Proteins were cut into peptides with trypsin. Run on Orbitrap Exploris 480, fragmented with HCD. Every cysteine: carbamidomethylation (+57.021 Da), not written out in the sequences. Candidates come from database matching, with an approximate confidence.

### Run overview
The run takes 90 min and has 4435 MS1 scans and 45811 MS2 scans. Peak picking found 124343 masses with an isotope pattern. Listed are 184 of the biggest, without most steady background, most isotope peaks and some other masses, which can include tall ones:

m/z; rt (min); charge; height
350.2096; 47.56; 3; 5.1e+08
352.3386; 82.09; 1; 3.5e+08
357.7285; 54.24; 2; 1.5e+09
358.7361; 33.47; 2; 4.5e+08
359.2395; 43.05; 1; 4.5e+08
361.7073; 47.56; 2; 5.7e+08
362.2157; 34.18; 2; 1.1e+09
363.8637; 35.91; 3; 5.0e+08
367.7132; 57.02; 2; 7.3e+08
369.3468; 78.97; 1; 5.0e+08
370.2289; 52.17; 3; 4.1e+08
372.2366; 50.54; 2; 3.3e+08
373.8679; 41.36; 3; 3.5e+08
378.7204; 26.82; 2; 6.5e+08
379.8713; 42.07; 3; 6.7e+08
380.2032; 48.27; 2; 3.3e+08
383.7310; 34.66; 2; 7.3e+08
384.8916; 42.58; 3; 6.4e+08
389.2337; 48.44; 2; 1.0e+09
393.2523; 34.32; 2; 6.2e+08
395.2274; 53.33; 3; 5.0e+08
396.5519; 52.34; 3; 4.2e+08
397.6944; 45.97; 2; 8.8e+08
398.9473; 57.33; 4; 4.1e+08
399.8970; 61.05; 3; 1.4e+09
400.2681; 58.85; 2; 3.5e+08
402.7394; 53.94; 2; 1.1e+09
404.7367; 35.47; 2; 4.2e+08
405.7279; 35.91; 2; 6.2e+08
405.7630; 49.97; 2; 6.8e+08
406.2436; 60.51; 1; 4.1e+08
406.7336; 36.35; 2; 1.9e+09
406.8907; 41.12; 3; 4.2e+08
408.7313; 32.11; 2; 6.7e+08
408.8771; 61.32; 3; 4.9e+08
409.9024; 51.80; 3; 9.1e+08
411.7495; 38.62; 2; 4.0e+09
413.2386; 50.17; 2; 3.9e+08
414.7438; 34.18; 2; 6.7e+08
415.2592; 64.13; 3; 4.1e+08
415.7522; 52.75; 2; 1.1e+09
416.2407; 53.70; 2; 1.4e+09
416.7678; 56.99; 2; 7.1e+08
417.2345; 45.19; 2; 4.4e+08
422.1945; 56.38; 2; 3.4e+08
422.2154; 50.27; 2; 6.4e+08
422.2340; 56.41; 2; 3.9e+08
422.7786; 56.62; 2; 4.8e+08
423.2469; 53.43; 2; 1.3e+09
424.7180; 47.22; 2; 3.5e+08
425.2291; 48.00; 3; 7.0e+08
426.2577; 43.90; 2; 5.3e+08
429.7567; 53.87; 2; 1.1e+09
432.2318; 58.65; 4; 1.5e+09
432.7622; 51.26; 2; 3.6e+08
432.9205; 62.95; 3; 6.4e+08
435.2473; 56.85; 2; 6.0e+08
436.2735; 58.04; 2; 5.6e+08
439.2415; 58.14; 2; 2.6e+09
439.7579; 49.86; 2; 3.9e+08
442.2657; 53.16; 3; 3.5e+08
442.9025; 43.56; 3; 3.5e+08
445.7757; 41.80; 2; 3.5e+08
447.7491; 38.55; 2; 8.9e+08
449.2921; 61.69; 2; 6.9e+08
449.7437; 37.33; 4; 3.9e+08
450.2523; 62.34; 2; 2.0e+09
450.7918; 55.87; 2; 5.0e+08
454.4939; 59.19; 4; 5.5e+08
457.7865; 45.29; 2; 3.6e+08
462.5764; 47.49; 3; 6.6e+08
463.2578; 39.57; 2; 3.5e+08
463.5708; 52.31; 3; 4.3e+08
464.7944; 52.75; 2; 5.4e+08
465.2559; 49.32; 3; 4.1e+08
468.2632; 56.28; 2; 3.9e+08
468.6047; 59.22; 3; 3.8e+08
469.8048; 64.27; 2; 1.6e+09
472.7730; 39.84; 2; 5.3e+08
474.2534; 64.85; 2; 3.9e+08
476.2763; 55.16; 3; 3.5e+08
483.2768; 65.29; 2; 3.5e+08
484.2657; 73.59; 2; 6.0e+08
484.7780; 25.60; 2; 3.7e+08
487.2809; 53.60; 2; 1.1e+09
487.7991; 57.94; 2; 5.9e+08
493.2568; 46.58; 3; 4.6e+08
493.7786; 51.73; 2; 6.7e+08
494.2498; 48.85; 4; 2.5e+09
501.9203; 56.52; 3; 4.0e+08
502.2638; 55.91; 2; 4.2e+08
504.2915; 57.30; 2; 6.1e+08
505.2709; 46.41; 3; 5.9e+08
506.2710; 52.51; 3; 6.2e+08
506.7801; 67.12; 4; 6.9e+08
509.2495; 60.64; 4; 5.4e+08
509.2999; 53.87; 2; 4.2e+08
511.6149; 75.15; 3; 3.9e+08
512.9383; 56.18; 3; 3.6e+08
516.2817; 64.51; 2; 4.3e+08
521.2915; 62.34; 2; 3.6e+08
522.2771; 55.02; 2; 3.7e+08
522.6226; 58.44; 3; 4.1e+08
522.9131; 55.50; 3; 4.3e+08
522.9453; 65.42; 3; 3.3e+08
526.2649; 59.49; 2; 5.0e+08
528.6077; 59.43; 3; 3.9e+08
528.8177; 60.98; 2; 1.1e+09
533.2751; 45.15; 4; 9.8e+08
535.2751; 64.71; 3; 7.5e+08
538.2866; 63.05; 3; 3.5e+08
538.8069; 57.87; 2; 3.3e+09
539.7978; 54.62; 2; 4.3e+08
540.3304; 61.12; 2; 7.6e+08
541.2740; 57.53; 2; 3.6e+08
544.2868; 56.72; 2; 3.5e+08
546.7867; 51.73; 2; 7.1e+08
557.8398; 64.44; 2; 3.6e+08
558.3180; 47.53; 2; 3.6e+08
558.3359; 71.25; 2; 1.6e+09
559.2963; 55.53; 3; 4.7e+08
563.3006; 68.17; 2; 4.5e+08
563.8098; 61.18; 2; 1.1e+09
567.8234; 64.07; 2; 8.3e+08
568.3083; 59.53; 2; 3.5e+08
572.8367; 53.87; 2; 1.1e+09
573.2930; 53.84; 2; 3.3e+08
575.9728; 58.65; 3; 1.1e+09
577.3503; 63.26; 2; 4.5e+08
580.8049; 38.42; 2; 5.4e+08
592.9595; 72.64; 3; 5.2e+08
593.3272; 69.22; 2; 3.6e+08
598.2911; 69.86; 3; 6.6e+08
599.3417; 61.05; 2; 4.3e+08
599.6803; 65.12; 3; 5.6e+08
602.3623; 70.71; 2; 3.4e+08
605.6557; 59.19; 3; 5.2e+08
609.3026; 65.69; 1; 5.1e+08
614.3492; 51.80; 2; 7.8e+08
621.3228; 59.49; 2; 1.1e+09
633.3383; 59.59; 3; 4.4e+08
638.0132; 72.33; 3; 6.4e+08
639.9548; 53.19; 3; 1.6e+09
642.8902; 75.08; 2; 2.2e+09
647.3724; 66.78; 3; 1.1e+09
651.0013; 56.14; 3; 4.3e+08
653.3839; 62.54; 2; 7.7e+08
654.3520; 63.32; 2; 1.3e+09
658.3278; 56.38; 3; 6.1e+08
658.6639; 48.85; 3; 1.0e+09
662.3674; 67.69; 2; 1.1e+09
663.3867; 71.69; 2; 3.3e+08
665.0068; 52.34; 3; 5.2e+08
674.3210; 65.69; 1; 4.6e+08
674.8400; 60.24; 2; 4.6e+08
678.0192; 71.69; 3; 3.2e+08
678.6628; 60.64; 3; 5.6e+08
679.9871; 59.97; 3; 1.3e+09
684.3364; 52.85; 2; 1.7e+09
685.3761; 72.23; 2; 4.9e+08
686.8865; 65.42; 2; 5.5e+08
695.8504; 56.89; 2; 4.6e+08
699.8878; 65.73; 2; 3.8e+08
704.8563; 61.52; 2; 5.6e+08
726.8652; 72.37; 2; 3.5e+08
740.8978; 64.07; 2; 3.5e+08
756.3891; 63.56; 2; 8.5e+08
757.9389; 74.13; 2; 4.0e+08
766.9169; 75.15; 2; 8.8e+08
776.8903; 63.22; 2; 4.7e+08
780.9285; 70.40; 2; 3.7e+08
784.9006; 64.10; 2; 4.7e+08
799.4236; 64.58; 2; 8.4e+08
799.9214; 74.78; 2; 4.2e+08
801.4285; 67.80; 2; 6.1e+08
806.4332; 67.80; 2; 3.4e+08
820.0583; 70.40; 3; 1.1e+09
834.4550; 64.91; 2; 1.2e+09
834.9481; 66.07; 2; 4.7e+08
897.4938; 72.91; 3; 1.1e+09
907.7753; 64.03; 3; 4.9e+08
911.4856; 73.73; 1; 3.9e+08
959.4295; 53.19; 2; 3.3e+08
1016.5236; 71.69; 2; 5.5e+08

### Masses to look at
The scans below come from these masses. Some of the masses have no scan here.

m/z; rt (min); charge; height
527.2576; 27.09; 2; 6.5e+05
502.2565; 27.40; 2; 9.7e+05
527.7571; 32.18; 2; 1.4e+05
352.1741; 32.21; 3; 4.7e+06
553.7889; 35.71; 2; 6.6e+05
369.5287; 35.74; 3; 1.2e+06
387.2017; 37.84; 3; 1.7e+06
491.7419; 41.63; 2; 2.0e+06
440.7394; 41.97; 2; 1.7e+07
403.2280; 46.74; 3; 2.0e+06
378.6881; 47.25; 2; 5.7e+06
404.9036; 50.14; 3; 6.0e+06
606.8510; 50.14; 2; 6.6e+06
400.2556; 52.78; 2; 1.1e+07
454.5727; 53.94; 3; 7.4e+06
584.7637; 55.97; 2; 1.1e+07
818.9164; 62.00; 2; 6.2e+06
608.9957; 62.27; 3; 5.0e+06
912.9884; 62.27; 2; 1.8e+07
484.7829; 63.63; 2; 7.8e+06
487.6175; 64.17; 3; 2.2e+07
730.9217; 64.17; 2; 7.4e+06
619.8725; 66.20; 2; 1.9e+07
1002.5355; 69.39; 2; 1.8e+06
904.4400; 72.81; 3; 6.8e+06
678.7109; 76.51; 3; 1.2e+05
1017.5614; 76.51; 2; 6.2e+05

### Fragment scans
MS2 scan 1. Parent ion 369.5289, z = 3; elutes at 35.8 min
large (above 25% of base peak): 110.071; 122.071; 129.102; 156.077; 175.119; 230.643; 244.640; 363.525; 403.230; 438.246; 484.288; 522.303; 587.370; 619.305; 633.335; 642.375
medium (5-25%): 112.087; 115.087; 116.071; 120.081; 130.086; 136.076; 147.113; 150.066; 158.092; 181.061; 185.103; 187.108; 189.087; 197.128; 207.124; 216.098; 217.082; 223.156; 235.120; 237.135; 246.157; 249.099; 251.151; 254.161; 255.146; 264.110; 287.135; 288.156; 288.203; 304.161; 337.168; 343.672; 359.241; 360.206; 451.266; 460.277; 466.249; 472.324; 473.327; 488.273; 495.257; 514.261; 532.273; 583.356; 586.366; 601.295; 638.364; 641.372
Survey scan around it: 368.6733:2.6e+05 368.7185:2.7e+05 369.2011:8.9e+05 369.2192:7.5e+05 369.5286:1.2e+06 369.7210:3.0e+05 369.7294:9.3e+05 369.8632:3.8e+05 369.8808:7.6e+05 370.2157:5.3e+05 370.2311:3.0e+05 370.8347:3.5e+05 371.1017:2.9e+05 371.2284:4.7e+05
Sequences that fit:
#1 PRPHSEVER, confident
Assignments: {"immonium H": 110.071, "y1": 175.119, "y5": 619.305, "y3": 403.230, "parent-H2O^3": 363.525, "b4^2": 244.640, "y4": 532.273, "b2": 254.161, "b4": 488.273, "b5^2": 288.156, "y2": 304.161, "y1-NH3": 158.092, "y2-NH3": 287.135, "a4": 460.277, "y4-H2O": 514.261, "immonium R-NH3": 112.087, "b6-H2O^2": 343.672, "y5-H2O": 601.295, "b2-NH3": 237.135}

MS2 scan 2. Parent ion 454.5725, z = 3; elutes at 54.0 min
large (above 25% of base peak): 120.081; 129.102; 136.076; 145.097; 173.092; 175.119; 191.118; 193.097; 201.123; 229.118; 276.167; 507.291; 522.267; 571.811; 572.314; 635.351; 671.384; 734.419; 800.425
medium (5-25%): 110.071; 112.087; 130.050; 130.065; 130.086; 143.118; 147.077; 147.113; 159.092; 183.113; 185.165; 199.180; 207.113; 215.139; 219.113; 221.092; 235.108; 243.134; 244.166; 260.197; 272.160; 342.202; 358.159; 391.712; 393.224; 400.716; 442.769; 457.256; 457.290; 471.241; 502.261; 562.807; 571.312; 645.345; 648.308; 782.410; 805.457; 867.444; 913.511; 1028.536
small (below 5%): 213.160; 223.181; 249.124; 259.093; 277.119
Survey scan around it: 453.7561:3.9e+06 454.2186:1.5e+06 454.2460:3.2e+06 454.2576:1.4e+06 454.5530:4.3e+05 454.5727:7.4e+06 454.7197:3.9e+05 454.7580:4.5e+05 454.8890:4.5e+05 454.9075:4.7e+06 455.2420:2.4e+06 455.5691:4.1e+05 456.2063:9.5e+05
Sequences that fit:
#1 GYLDIEVDGRPK, confident
Assignments: {"a2": 193.097, "immonium Y": 136.076, "y5": 572.314, "y7": 800.425, "y6": 671.384, "y1-H2O": 129.102, "y4": 457.290, "y1": 147.113, "b2": 221.092, "y1-NH3": 130.086, "y8": 913.511, "y10-NH3^2": 562.807, "y7-H2O^2": 391.712, "int LDI": 342.202, "y7-H2O": 782.410, "int DIE": 358.159, "y10^2": 571.312, "y9": 1028.536, "y7^2": 400.716, "immonium R-NH3": 112.087, "y2": 244.166, "y8^2": 457.256}

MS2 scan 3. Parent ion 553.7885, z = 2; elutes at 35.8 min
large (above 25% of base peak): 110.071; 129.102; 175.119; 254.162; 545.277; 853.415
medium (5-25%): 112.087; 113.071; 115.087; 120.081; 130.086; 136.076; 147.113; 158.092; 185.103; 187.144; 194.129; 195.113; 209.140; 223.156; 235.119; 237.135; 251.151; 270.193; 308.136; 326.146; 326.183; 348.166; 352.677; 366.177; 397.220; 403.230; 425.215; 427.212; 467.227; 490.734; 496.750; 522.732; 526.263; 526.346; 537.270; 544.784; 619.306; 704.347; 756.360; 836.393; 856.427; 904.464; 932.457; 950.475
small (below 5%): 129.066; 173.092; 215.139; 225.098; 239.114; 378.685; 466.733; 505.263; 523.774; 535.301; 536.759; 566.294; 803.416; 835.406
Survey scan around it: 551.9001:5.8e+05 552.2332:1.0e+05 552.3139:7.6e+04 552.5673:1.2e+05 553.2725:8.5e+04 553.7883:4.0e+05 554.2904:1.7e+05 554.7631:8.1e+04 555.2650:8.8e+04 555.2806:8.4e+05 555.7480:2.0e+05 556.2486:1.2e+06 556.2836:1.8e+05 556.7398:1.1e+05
Same neutral mass as scan 1, at another charge and at about the same time. The peaks in common include that scan's b2, y1, y3 and y5.
Sequences that fit:
#1 PRPHSEVER, confident
Assignments: {"y7": 853.415, "immonium H": 110.071, "b2": 254.162, "y1": 175.119, "parent-NH3^2": 545.277, "b8": 932.457, "b2-NH3": 237.135, "y7^2": 427.212, "b6": 704.347, "y5": 619.306, "y3": 403.230, "a8": 904.464, "y8-NH3^2": 496.750, "int PH": 235.119, "immonium R-NH3": 112.087, "b6^2": 352.677, "parent-H2O^2": 544.784, "y1-NH3": 158.092, "y7-NH3": 836.393, "y6": 756.360, "b8^2": 466.733, "y6^2": 378.685, "y8^2": 505.263, "y7-H2O": 835.406, "int HS": 225.098, "b7": 803.416}

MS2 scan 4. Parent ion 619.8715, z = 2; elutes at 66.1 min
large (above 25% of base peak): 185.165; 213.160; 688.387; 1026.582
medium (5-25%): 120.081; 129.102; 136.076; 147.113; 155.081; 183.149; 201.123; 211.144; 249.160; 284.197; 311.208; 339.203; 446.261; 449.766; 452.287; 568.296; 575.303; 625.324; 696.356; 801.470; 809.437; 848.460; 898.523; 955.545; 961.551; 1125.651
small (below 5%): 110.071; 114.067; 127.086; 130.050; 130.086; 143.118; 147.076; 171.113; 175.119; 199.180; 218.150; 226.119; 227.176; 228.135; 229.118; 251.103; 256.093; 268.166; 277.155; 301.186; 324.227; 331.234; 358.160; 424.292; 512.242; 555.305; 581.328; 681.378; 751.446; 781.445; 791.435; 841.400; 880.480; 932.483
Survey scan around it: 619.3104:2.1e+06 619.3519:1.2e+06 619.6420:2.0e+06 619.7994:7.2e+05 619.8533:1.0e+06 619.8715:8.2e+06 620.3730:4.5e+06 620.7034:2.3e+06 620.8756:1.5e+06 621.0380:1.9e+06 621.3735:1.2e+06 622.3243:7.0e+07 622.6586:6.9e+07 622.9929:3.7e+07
Sequences that fit:
#1 IVAGPILEDLAK, confident
Assignments: {"a2": 185.165, "y10": 1026.582, "b2": 213.160, "y6": 688.387, "y9": 955.545, "y8": 898.523, "int PI-CO": 183.149, "y8^2": 449.766, "y5": 575.303, "y4": 446.261, "y1-H2O": 129.102, "y7": 801.470, "y1": 147.113, "y11": 1125.651, "y2-NH3": 201.123, "int PI": 211.144, "int PILED": 568.296, "b3": 284.197, "int GP": 155.081, "int AGPI": 339.203, "int IL": 227.176, "y3": 331.234, "int GPI": 268.166, "int VAG": 228.135, "y2": 218.150, "int LED": 358.160, "y1-NH3": 130.086, "int AGP": 226.119, "int VA-CO": 143.118, "int IL-CO": 199.180, "int VA": 171.113, "int DL": 229.118, "int PILEDL": 681.378, "int PIL": 324.227, "int GP-CO": 127.086}

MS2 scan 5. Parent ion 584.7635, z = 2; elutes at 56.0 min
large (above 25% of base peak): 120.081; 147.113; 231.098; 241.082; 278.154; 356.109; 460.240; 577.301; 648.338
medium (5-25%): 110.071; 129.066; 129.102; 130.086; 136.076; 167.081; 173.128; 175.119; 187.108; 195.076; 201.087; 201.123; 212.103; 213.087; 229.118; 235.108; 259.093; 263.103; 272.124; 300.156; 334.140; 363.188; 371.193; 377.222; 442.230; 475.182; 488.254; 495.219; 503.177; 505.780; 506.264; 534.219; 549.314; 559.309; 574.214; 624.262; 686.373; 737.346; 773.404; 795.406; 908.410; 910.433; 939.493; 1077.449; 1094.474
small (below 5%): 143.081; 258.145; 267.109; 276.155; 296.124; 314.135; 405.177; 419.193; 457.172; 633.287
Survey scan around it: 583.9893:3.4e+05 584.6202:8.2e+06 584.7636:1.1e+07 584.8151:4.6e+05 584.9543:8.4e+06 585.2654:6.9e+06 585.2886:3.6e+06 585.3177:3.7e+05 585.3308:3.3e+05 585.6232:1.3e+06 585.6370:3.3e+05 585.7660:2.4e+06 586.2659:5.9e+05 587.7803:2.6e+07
Sequences that fit:
#1 EEDFAAEVMK, confident
Assignments: {"immonium F": 120.081, "y6": 648.338, "y5": 577.301, "b2-H2O": 241.082, "y2": 278.154, "y1": 147.113, "a2": 231.098, "b3-H2O": 356.109, "y8": 910.433, "y1-H2O": 129.102, "int DF-CO": 235.108, "y3": 377.222, "y7": 795.406, "y4": 506.264, "int AAE": 272.124, "int EV-CO": 201.123, "y1-NH3": 130.086, "int AEV": 300.156, "int AAEV": 371.193, "b4-H2O": 503.177, "int AE": 201.087, "int DFA": 334.140, "int EV": 229.118, "b5-H2O": 574.214, "b2": 259.093, "int DF": 263.103, "y4-H2O": 488.254, "int AA": 143.081, "int DFAA": 405.177, "int FAAE": 419.193}

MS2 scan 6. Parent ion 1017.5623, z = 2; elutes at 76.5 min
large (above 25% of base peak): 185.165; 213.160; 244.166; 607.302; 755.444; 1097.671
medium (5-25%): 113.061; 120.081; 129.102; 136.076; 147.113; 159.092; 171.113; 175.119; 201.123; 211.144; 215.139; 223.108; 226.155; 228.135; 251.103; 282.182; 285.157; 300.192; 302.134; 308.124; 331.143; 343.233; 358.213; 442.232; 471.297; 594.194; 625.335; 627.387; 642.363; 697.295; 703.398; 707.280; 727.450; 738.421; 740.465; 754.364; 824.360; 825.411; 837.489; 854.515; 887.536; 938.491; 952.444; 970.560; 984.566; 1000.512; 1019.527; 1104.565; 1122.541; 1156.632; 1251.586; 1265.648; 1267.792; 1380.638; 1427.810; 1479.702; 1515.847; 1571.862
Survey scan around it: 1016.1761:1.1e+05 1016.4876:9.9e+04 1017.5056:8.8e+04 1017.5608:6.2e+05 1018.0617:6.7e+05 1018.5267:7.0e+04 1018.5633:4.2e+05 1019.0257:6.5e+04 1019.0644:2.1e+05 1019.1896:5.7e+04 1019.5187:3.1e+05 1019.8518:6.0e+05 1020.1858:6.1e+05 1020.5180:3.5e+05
Sequences that fit:
#1 IVSYGSCGLPLFLGNLVPK, confident
Assignments: {"y10": 1097.671, "y2": 244.166, "a2": 185.165, "b2": 213.160, "immonium Y": 136.076, "immonium F": 120.081, "b3-H2O": 282.182, "y1-H2O": 129.102, "b3": 300.192, "int PLF": 358.213, "y6": 627.387, "int LPLF": 471.297, "y1": 147.113, "int PLFLGN": 642.363, "int SY-CO": 223.108, "int LGN": 285.157, "y15": 1571.862, "int LP": 211.144, "y2-H2O": 226.155, "int CGL": 331.143, "int NL": 228.135, "y8": 887.536, "int SYG": 308.124, "y13": 1427.810, "int GL": 171.113, "y3": 343.233, "int SY": 251.103, "y7": 740.465, "b8": 824.360}
Likely co-fragmented peptide: SDVINQINNVLAFPGMFR (2+, m/z 1018.03): y1 175.119, b3 302.134, y5 607.302, y7 825.411, y8 938.491, y11 1265.648

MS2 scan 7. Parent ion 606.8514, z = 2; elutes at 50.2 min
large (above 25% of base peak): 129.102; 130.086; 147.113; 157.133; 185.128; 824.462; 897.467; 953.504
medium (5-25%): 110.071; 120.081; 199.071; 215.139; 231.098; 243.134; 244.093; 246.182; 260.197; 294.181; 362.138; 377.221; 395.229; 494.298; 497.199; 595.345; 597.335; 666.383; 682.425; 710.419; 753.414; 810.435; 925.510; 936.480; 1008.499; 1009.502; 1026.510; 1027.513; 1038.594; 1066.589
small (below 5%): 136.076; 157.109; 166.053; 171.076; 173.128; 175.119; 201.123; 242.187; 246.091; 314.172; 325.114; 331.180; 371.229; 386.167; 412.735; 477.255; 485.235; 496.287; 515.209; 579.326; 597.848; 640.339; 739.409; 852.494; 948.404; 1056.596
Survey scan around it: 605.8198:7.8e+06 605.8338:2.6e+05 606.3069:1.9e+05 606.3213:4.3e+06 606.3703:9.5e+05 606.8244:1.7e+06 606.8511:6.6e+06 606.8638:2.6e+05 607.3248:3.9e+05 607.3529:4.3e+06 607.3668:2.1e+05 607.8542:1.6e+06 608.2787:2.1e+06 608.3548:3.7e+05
Sequences that fit:
#1 RPEITINEIK, confident
Assignments: {"b8": 953.504, "y1": 147.113, "y1-H2O": 129.102, "b7": 824.462, "y1-NH3": 130.086, "a8": 925.510, "b6": 710.419, "y2": 260.197, "b9": 1066.589, "b5": 597.335, "a9": 1038.594, "b8-NH3": 936.480, "a6": 682.425, "b8^2": 477.255, "b4": 496.287, "b7^2": 412.735, "y2-H2O": 242.187, "parent-H2O^2": 597.848, "y3-H2O": 371.229, "b5-H2O": 579.326, "y9": 1056.596}

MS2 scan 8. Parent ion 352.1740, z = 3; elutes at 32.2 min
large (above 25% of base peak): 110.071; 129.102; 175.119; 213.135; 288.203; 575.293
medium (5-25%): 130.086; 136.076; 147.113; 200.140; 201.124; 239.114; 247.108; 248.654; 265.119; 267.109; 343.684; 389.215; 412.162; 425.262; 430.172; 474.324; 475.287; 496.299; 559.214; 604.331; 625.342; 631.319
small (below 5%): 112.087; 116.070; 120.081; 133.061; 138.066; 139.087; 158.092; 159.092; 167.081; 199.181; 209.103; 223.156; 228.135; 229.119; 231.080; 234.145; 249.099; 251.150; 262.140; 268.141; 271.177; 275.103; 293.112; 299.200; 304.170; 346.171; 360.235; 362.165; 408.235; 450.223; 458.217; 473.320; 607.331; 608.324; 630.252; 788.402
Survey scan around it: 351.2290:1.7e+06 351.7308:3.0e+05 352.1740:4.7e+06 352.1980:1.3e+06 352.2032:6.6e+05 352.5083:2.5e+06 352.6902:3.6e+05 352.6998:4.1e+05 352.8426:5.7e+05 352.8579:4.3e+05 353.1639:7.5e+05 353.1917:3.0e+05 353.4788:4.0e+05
Sequences that fit:
#1 HEYEAHIR, confident
Assignments: {"immonium H": 110.071, "y2": 288.203, "y1": 175.119, "y3^2": 213.135, "y3": 425.262, "immonium Y": 136.076, "b2": 267.109, "y4": 496.299, "b3": 430.172, "b3-H2O": 412.162, "int EY-CO": 265.119, "y5": 625.342, "b4": 559.214, "y4^2": 248.654, "a2": 239.114, "b5": 630.252, "y7-H2O^2": 450.223, "int AH": 209.103, "y2-NH3": 271.177, "b2-H2O": 249.099, "y5-H2O": 607.331, "y5-H2O^2": 304.170, "y1-NH3": 158.092, "int EY": 293.112, "immonium R-NH3": 112.087, "y3-NH3": 408.235, "parent-H2O^3": 346.171, "int HI": 251.150, "int EY-H2O": 275.103, "int HI-CO": 223.156, "y6": 788.402}

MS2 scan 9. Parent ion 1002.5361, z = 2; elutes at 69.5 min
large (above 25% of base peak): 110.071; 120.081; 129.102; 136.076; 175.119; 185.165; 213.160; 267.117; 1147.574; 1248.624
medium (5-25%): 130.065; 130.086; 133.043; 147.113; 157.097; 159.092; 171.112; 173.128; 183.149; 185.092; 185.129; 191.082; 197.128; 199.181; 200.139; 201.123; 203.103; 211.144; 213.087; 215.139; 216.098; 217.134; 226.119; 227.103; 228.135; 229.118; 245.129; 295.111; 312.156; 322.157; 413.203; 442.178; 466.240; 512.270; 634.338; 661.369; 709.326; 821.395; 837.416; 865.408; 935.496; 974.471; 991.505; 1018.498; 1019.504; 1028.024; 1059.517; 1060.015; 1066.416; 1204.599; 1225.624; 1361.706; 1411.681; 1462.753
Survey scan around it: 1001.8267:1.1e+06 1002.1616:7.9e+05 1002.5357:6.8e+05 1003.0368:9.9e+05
Sequences that fit:
#1 VILDTTLTPDLINEGYAR, confident
Assignments: {"y10": 1147.574, "immonium Y": 136.076, "y11": 1248.624, "y1": 175.119, "b2": 213.160, "a2": 185.165, "y12": 1361.706, "y8": 935.496, "y13": 1462.753, "y4": 466.240, "y6": 709.326}

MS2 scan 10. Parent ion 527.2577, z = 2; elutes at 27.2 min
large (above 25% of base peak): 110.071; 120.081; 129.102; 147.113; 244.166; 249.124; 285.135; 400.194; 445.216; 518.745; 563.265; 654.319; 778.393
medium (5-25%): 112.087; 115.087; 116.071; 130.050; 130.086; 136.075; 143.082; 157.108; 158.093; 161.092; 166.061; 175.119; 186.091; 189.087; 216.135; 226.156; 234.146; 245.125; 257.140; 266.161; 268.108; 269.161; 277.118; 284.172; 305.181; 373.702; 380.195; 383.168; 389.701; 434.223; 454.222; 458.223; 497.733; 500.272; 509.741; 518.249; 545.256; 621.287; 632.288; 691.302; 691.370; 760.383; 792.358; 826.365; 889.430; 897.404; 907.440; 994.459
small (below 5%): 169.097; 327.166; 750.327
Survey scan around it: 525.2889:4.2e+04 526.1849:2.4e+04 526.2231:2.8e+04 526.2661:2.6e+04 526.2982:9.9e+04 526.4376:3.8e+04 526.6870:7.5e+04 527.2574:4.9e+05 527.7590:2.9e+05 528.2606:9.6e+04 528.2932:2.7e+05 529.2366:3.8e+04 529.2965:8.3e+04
Sequences that fit:
#1 RAGDYQTSR, confident
Assignments: {"parent-NH3^2": 518.745, "b5": 563.265, "y5": 654.319, "b4": 400.194, "y1": 175.119, "y8": 897.404, "immonium R-NH3": 112.087, "b5-H2O": 545.256, "y1-NH3": 158.093, "b4-NH3": 383.168, "immonium Y": 136.075, "parent-H2O^2": 518.249, "y2-NH3": 245.125, "y1-H2O": 157.108, "y7": 826.365, "b7": 792.358, "b6": 691.302}

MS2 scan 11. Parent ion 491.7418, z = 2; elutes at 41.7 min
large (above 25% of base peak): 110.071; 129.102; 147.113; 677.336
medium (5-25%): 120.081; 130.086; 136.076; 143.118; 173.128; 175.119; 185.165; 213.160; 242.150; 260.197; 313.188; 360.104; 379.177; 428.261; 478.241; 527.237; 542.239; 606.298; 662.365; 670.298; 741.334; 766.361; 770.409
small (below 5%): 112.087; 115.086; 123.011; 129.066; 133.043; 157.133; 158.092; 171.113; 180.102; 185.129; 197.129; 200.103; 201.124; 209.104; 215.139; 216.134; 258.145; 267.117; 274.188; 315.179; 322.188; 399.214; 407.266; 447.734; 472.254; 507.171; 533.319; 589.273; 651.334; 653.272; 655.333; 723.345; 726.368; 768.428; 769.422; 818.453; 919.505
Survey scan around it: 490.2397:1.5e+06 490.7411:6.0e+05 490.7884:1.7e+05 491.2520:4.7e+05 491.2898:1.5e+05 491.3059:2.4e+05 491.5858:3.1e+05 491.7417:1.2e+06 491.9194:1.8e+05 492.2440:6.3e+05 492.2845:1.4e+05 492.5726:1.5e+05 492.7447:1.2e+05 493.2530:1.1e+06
Sequences that fit:
#1 AGLAQYGM(ox)R, probable
Assignments: {"y6-CH4SO": 677.336, "y1": 175.119, "y5-CH4SO": 606.298, "b3": 242.150, "y4": 542.239, "y6": 741.334, "immonium Y": 136.076, "y4-CH4SO": 478.241, "y5": 670.298, "b4": 313.188, "y3": 379.177, "b2": 129.066, "y1-NH3": 158.092, "y3-CH4SO": 315.179, "y5-NH3": 653.272, "immonium R-NH3": 112.087}

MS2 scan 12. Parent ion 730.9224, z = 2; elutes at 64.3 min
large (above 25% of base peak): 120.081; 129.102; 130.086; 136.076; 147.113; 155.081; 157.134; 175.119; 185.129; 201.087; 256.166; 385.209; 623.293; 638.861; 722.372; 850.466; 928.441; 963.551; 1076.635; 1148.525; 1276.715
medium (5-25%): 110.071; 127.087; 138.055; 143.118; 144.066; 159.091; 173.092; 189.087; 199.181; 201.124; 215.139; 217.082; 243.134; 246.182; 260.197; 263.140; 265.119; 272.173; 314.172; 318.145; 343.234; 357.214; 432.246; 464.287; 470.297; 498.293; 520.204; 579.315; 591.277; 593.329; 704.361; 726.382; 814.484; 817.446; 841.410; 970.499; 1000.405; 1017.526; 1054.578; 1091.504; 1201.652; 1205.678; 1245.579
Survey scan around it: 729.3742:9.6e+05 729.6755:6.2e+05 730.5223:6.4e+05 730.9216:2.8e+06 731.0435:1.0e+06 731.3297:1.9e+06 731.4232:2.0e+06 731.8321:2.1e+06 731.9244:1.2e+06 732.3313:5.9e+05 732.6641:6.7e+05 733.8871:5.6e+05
Sequences that fit:
#1 AIAEILKEEGFIK, confident
Assignments: {"a2": 157.134, "y1-H2O": 129.102, "b2": 185.129, "immonium F": 120.081, "y1": 147.113, "y8": 963.551, "y7": 850.466, "b4": 385.209, "y11": 1276.715, "y11^2": 638.861, "y1-NH3": 130.086, "y9": 1076.635, "int AE": 201.087, "b3": 256.166, "y6": 722.372, "y6-H2O": 704.361, "int IAE": 314.172, "int EI-CO": 215.139, "y2": 260.197, "b5": 498.293, "y10": 1205.678, "a4": 357.214, "y4": 464.287, "y5": 593.329, "b10": 1054.578, "int EI": 243.134, "int AE-CO": 173.092, "b11": 1201.652, "a5": 470.297}

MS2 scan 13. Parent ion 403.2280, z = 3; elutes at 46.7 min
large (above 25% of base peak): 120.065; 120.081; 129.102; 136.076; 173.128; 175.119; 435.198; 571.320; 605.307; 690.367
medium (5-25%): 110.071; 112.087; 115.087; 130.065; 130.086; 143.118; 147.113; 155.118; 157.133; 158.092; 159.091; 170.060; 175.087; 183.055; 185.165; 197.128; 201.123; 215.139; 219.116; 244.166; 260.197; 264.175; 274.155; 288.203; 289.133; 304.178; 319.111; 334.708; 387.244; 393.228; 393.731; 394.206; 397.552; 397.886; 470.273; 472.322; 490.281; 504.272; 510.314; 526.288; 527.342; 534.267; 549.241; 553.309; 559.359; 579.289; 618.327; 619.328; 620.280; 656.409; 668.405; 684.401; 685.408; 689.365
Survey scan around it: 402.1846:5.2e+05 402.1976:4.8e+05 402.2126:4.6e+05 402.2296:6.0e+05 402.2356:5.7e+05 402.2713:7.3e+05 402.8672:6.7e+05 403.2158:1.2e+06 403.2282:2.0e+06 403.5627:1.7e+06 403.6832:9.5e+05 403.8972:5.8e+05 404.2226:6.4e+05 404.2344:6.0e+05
Sequences that fit:
#1 RYDVFPVRR, confident
Assignments: {"y1": 175.119, "immonium F": 120.081, "b3": 435.198, "immonium Y": 136.076, "b4": 534.267, "y4-NH3": 510.314, "y6^2": 387.244, "y4^2": 264.175, "y1-NH3": 158.092, "y4": 527.342, "y8^2": 526.288, "parent-NH3^3 13C": 397.886, "immonium R-NH3": 112.087, "parent-NH3^3": 397.552}

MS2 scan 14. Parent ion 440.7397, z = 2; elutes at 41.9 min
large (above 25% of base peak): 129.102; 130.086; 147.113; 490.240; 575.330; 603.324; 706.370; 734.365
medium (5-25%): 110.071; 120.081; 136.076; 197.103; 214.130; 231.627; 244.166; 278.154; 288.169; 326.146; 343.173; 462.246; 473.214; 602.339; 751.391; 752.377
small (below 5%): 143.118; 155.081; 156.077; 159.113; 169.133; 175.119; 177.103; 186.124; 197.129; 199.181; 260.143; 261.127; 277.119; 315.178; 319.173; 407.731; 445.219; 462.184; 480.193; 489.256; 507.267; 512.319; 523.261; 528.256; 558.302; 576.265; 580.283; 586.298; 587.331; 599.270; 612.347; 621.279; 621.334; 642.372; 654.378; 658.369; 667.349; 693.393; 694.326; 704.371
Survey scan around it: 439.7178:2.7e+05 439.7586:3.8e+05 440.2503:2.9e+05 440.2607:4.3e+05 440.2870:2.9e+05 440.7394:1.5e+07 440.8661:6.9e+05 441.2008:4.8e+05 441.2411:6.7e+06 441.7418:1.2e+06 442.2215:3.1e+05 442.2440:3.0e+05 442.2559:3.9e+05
Sequences that fit:
#1 GREFIMK, confident
Assignments: {"b5": 603.324, "a5": 575.330, "b4": 490.240, "y1-H2O": 129.102, "y1": 147.113, "y1-NH3": 130.086, "a6": 706.370, "b6": 734.365, "y2": 278.154, "immonium F": 120.081, "a4": 462.246, "b3": 343.173, "b2-NH3": 197.103, "b3-NH3": 326.146, "b2": 214.130, "b4-NH3": 473.214, "y2-H2O": 260.143, "y2-NH3": 261.127, "a3": 315.178, "int EF": 277.119, "y5": 667.349, "b5-NH3": 586.298}
Likely co-fragmented peptide: HGGGGGGFGGGGFGSR (3+, m/z 440.87): y1 175.119, y3 319.173, b7 480.193, y5 523.261, y6 580.283, y8 694.326

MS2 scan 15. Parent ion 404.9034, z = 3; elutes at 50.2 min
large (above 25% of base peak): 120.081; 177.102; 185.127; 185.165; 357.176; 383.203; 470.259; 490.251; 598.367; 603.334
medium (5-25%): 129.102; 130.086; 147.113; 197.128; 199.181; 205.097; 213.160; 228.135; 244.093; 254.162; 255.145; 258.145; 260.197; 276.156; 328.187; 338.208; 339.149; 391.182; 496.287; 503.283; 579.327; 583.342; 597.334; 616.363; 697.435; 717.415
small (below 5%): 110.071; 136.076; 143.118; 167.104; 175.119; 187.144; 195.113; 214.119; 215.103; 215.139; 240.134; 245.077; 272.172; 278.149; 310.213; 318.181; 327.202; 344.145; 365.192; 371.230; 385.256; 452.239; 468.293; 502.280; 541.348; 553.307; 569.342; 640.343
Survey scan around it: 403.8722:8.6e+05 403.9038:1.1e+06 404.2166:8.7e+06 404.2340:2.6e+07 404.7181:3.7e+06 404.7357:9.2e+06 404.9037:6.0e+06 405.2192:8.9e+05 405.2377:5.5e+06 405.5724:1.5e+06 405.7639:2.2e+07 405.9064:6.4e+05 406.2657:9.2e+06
Same neutral mass as scan 7, in a different charge state and at about the same time. The peaks in common include that scan's b4, b5, y1 and y2.
Sequences that fit:
#1 RPEITINEIK, confident
Assignments: {"int INE": 357.176, "int INEI": 470.259, "b3": 383.203, "y1": 147.113, "y1-H2O": 129.102, "y4": 503.283, "b4": 496.287, "y2": 260.197, "b5": 597.334, "y1-NH3": 130.086, "b2": 254.162, "b5-H2O": 579.327, "y5": 616.363, "y6": 717.415, "b3-H2O": 365.192, "a4": 468.293, "y3-H2O": 371.230, "a5": 569.342, "b4-NH3^2": 240.134}

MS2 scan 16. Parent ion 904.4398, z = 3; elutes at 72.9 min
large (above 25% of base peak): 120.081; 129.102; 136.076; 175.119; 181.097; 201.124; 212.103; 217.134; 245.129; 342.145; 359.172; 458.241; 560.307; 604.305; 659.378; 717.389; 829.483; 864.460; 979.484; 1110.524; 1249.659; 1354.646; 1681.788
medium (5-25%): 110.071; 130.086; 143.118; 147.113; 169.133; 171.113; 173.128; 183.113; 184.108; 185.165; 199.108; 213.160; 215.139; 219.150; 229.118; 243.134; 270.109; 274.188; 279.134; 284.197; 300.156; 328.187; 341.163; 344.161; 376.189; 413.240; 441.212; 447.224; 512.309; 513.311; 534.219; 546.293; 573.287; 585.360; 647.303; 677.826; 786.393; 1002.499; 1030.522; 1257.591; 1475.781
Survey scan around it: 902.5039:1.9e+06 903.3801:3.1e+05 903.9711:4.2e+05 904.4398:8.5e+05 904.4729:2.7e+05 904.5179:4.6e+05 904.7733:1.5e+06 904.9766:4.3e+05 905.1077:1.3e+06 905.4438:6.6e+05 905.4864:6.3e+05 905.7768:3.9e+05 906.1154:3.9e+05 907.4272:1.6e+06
Sequences that fit:
#1 NPFVLDSKEPTEPFMDFINSEVR, confident
Assignments: {"immonium F": 120.081, "y11": 1354.646, "b3": 359.172, "y8": 979.484, "y9": 1110.524, "int PF": 245.129, "y7": 864.460, "int PF-CO": 217.134, "b2": 212.103, "y5": 604.305, "y1": 175.119, "y6": 717.389, "b3-NH3": 342.145, "y14": 1681.788, "int LD-CO": 201.124, "int PT-H2O": 181.097, "b4": 458.241, "int PT-CO": 171.113, "y10": 1257.591, "int VL-CO": 185.165, "int PT": 199.108, "y11^2": 677.826, "y2": 274.188, "int VL": 213.160, "b9": 1030.522, "int LD": 229.118, "b3-H2O": 341.163, "a2": 184.108, "int VLD": 328.187, "int DFI": 376.189, "b4-NH3": 441.212}

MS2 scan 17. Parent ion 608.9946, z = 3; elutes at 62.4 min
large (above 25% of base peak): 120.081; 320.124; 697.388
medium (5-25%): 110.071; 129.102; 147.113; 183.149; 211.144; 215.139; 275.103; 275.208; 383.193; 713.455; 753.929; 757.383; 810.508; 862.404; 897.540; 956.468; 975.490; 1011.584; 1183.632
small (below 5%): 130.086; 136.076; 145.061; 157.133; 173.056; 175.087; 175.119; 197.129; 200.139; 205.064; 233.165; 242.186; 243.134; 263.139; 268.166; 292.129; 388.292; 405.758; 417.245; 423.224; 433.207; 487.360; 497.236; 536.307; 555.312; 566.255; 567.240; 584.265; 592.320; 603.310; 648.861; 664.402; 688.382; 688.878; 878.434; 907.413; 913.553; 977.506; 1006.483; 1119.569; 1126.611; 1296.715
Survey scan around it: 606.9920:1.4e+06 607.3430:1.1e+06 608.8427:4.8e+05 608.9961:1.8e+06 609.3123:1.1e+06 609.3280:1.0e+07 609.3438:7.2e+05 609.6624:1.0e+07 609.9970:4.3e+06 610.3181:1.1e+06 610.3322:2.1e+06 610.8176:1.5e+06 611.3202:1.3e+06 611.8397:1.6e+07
Sequences that fit:
#1 IAAAIDIALSEPNEAGAAK, possible
Assignments: {"y1-H2O": 129.102, "y1": 147.113, "y8": 757.383, "y1-NH3": 130.086, "parent-NH3^3": 603.310, "y2-H2O": 200.139, "b6": 555.312, "y5": 417.245, "a2": 157.133}

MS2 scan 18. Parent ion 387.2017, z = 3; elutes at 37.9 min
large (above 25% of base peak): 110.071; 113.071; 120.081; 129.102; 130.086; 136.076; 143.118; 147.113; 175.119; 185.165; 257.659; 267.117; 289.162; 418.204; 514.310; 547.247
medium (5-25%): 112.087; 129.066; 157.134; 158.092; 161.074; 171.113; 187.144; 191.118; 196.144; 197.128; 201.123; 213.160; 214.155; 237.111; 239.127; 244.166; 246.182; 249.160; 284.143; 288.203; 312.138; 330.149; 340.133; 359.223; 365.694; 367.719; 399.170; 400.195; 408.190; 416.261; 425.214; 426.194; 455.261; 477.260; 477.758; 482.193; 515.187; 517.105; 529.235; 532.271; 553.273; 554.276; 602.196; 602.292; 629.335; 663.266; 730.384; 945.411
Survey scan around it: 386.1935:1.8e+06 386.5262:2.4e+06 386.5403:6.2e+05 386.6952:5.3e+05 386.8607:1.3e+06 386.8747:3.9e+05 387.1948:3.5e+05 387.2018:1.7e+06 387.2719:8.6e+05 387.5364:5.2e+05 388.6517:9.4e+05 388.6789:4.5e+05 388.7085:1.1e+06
Sequences that fit:
#1 GMQITDPNRK, likely
Assignments: {"y1-H2O": 129.102, "y1": 147.113, "y4": 514.310, "y1-NH3": 130.086, "y4^2": 257.659, "a2": 161.074, "y6": 730.384, "y8-NH3^2": 477.758, "immonium R-NH3": 112.087, "y6^2": 365.694, "y8-H2O^2": 477.260, "y5": 629.335}

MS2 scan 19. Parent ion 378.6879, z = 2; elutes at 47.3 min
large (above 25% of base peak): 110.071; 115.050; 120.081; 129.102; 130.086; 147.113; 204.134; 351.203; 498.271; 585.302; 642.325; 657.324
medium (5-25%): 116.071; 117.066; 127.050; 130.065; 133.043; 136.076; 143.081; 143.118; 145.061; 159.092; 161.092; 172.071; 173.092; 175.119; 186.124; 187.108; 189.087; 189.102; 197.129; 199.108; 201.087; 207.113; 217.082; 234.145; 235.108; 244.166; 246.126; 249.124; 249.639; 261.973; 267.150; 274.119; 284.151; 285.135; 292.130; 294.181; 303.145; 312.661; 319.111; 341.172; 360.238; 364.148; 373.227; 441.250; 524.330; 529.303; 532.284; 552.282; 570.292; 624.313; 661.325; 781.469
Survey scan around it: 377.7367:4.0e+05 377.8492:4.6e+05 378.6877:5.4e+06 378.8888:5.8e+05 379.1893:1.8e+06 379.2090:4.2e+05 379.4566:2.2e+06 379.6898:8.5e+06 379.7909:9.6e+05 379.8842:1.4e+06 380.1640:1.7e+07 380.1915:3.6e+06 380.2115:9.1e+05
Sequences that fit:
#1 GGGSFFGK, confident
Assignments: {"immonium F": 120.081, "y1-H2O": 129.102, "y3": 351.203, "y2": 204.134, "b2": 115.050, "y1": 147.113, "y4": 498.271, "y1-NH3": 130.086, "y6": 642.325, "y5": 585.302, "int GSF-H2O": 274.119, "y6-H2O^2": 312.661, "y7-H2O^2": 341.172, "int SF": 235.108, "int GS": 145.061, "y2-H2O": 186.124, "int GS-H2O": 127.050, "int SF-CO": 207.113, "int GS-CO": 117.066, "b3": 172.071, "y2-NH3": 187.108, "y4^2": 249.639, "int GSF": 292.130, "y5-H2O^2": 284.151, "y6-H2O": 624.313}

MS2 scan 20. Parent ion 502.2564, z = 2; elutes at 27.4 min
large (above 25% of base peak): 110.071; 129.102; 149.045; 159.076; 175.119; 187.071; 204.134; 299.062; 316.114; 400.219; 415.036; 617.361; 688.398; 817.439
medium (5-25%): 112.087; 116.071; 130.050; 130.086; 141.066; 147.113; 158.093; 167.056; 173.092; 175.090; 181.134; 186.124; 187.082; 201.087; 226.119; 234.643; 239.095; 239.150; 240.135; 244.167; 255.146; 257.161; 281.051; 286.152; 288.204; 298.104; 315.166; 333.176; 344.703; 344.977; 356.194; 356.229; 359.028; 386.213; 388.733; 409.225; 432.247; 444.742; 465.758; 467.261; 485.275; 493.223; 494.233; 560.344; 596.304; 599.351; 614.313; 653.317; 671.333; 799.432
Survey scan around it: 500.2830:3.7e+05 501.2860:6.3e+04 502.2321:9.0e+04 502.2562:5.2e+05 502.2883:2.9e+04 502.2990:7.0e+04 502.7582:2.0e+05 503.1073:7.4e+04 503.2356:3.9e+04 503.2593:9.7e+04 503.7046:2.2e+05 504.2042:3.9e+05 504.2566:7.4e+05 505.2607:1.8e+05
Sequences that fit:
#1 DAEAGKVEGK, confident
Assignments: {"a2": 159.076, "y1-H2O": 129.102, "b2": 187.071, "y7": 688.398, "y6": 617.361, "y2": 204.134, "y8": 817.439, "b3": 316.114, "y8-H2O^2": 400.219, "y1": 147.113, "y4": 432.247, "y3": 333.176, "y1-NH3": 130.086, "y9^2": 444.742, "y2-H2O": 186.124, "y7^2": 344.703, "y8^2": 409.225, "y3-H2O": 315.166, "int AE": 201.087, "y8-H2O": 799.432, "int AE-CO": 173.092, "int AGKV": 356.229, "int AGK": 257.161, "y6-H2O": 599.351, "b7": 671.333, "b3-H2O": 298.104, "y5": 560.344}

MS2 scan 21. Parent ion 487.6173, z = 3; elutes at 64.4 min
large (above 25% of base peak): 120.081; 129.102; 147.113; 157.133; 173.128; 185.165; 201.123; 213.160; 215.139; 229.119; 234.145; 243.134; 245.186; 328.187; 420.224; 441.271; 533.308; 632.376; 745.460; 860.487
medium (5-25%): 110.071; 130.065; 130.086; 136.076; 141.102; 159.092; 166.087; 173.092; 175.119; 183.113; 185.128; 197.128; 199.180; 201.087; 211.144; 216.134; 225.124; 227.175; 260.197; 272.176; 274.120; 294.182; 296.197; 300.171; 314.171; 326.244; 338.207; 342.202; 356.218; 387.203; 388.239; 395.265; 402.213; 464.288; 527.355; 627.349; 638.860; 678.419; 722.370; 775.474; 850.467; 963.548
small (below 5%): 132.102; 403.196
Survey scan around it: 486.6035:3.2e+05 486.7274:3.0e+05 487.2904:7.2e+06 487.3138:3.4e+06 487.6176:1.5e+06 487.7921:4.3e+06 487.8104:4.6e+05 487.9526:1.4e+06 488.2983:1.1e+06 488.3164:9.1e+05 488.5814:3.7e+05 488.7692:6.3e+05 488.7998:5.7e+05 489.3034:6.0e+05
Same neutral mass as scan 12, in a different charge state and at about the same time. The peaks in common include scan 12's b2, y1, y2, y4, y6, y7, y8 and y11^2.
Sequences that fit:
#1 AIAEILKEEGFIK, probable
Assignments: {"immonium F": 120.081, "a2": 157.133, "y1": 147.113, "y1-H2O": 129.102, "y1-NH3": 130.086, "y7": 850.467, "y11^2": 638.860, "b2": 185.128, "y6": 722.370, "y8": 963.548, "y2": 260.197, "y4": 464.288}

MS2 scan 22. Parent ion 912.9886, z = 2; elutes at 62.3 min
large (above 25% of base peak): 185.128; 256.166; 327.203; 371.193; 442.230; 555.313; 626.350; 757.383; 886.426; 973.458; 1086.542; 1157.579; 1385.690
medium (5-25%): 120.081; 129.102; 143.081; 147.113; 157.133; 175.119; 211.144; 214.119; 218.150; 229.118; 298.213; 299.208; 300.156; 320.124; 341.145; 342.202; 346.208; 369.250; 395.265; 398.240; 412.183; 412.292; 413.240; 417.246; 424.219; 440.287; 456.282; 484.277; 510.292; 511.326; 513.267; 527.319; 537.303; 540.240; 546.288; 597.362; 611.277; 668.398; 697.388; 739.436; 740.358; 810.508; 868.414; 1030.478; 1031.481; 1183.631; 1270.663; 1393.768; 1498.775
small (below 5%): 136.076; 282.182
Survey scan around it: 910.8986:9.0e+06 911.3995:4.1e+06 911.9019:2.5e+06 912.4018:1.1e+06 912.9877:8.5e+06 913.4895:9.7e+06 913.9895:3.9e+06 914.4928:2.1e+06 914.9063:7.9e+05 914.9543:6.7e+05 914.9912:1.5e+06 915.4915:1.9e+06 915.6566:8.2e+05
Sequences that fit:
#1 IAAAIDIALSEPNEAGAAK, confident
Assignments: {"y8": 757.383, "y10": 973.458, "y12": 1157.579, "b4": 327.203, "b3": 256.166, "y11": 1086.542, "b6": 555.313, "y14": 1385.690, "b2": 185.128, "y9": 886.426, "int AAID": 371.193, "a4": 299.208, "y13": 1270.663, "y5": 417.246, "y4": 346.208, "int AID": 300.156, "int AAA": 214.119, "b7": 668.398, "int AIDI": 413.240, "b5": 440.287, "b8": 739.436, "a2": 157.133, "y15": 1498.775, "y9-H2O": 868.414, "int EPN": 341.145, "a5": 412.292, "b6-H2O": 537.303, "y1-H2O": 129.102, "int PNEAGA": 540.240, "int PNEA": 412.183, "y6": 546.288, "y1": 147.113, "a6": 527.319, "int AA": 143.081, "int ID": 229.118, "int IDI": 342.202, "int IAL": 298.213, "y2": 218.150, "y8-NH3": 740.358}

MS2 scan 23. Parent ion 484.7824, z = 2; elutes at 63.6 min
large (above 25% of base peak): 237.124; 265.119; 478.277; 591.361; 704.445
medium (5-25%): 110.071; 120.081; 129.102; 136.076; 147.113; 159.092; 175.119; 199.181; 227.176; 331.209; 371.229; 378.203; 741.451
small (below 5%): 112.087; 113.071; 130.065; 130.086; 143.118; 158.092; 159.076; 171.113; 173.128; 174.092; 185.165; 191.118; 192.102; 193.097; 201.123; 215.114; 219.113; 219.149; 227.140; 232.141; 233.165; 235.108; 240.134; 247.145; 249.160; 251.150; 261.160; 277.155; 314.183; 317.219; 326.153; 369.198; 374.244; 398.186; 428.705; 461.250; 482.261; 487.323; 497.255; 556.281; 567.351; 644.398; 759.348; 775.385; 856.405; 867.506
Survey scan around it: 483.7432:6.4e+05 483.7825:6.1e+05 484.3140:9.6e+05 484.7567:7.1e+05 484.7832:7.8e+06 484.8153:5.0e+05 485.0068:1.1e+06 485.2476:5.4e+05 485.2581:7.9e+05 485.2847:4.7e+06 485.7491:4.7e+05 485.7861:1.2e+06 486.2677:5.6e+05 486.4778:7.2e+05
Sequences that fit:
#1 TYLIFVGR, confident
Assignments: {"a2": 237.124, "y6": 704.445, "y5": 591.361, "y4": 478.277, "b2": 265.119, "immonium F": 120.081, "int LI-CO": 199.181, "immonium Y": 136.076, "y1": 175.119, "int LI": 227.176, "y3": 331.209, "b3": 378.203, "y3-NH3": 314.183, "y2-NH3": 215.114, "int LIF": 374.244, "y2": 232.141, "int YL-CO": 249.160, "int FV-CO": 219.149, "y7": 867.506, "int IF": 261.160, "y4-NH3": 461.250, "y1-NH3": 158.092, "int YL": 277.155, "int FV": 247.145, "int IF-CO": 233.165, "immonium R-NH3": 112.087}

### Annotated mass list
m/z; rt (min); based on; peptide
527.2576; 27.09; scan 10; RAGDYQTSR
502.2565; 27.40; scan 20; DAEAGKVEGK
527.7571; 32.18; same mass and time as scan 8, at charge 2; HEYEAHIR
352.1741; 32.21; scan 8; HEYEAHIR
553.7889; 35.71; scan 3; PRPHSEVER
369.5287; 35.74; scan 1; PRPHSEVER
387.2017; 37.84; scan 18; GMQITDPNRK (uncertain)
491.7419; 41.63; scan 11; AGLAQYGM(ox)R
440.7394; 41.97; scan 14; GREFIMK
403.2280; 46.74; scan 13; RYDVFPVRR
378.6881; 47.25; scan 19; GGGSFFGK
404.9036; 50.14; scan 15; RPEITINEIK
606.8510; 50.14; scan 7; RPEITINEIK
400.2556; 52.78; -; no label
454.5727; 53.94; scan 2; GYLDIEVDGRPK
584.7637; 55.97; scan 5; EEDFAAEVMK
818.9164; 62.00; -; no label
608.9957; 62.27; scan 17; IAAAIDIALSEPNEAGAAK (uncertain)
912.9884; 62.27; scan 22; IAAAIDIALSEPNEAGAAK
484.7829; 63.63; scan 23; TYLIFVGR
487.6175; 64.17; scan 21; AIAEILKEEGFIK
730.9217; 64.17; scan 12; AIAEILKEEGFIK
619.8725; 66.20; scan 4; IVAGPILEDLAK
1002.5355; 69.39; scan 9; VILDTTLTPDLINEGYAR
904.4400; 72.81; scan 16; NPFVLDSKEPTEPFMDFINSEVR
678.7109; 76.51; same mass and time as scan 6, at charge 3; IVSYGSCGLPLFLGNLVPK
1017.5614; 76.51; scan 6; IVSYGSCGLPLFLGNLVPK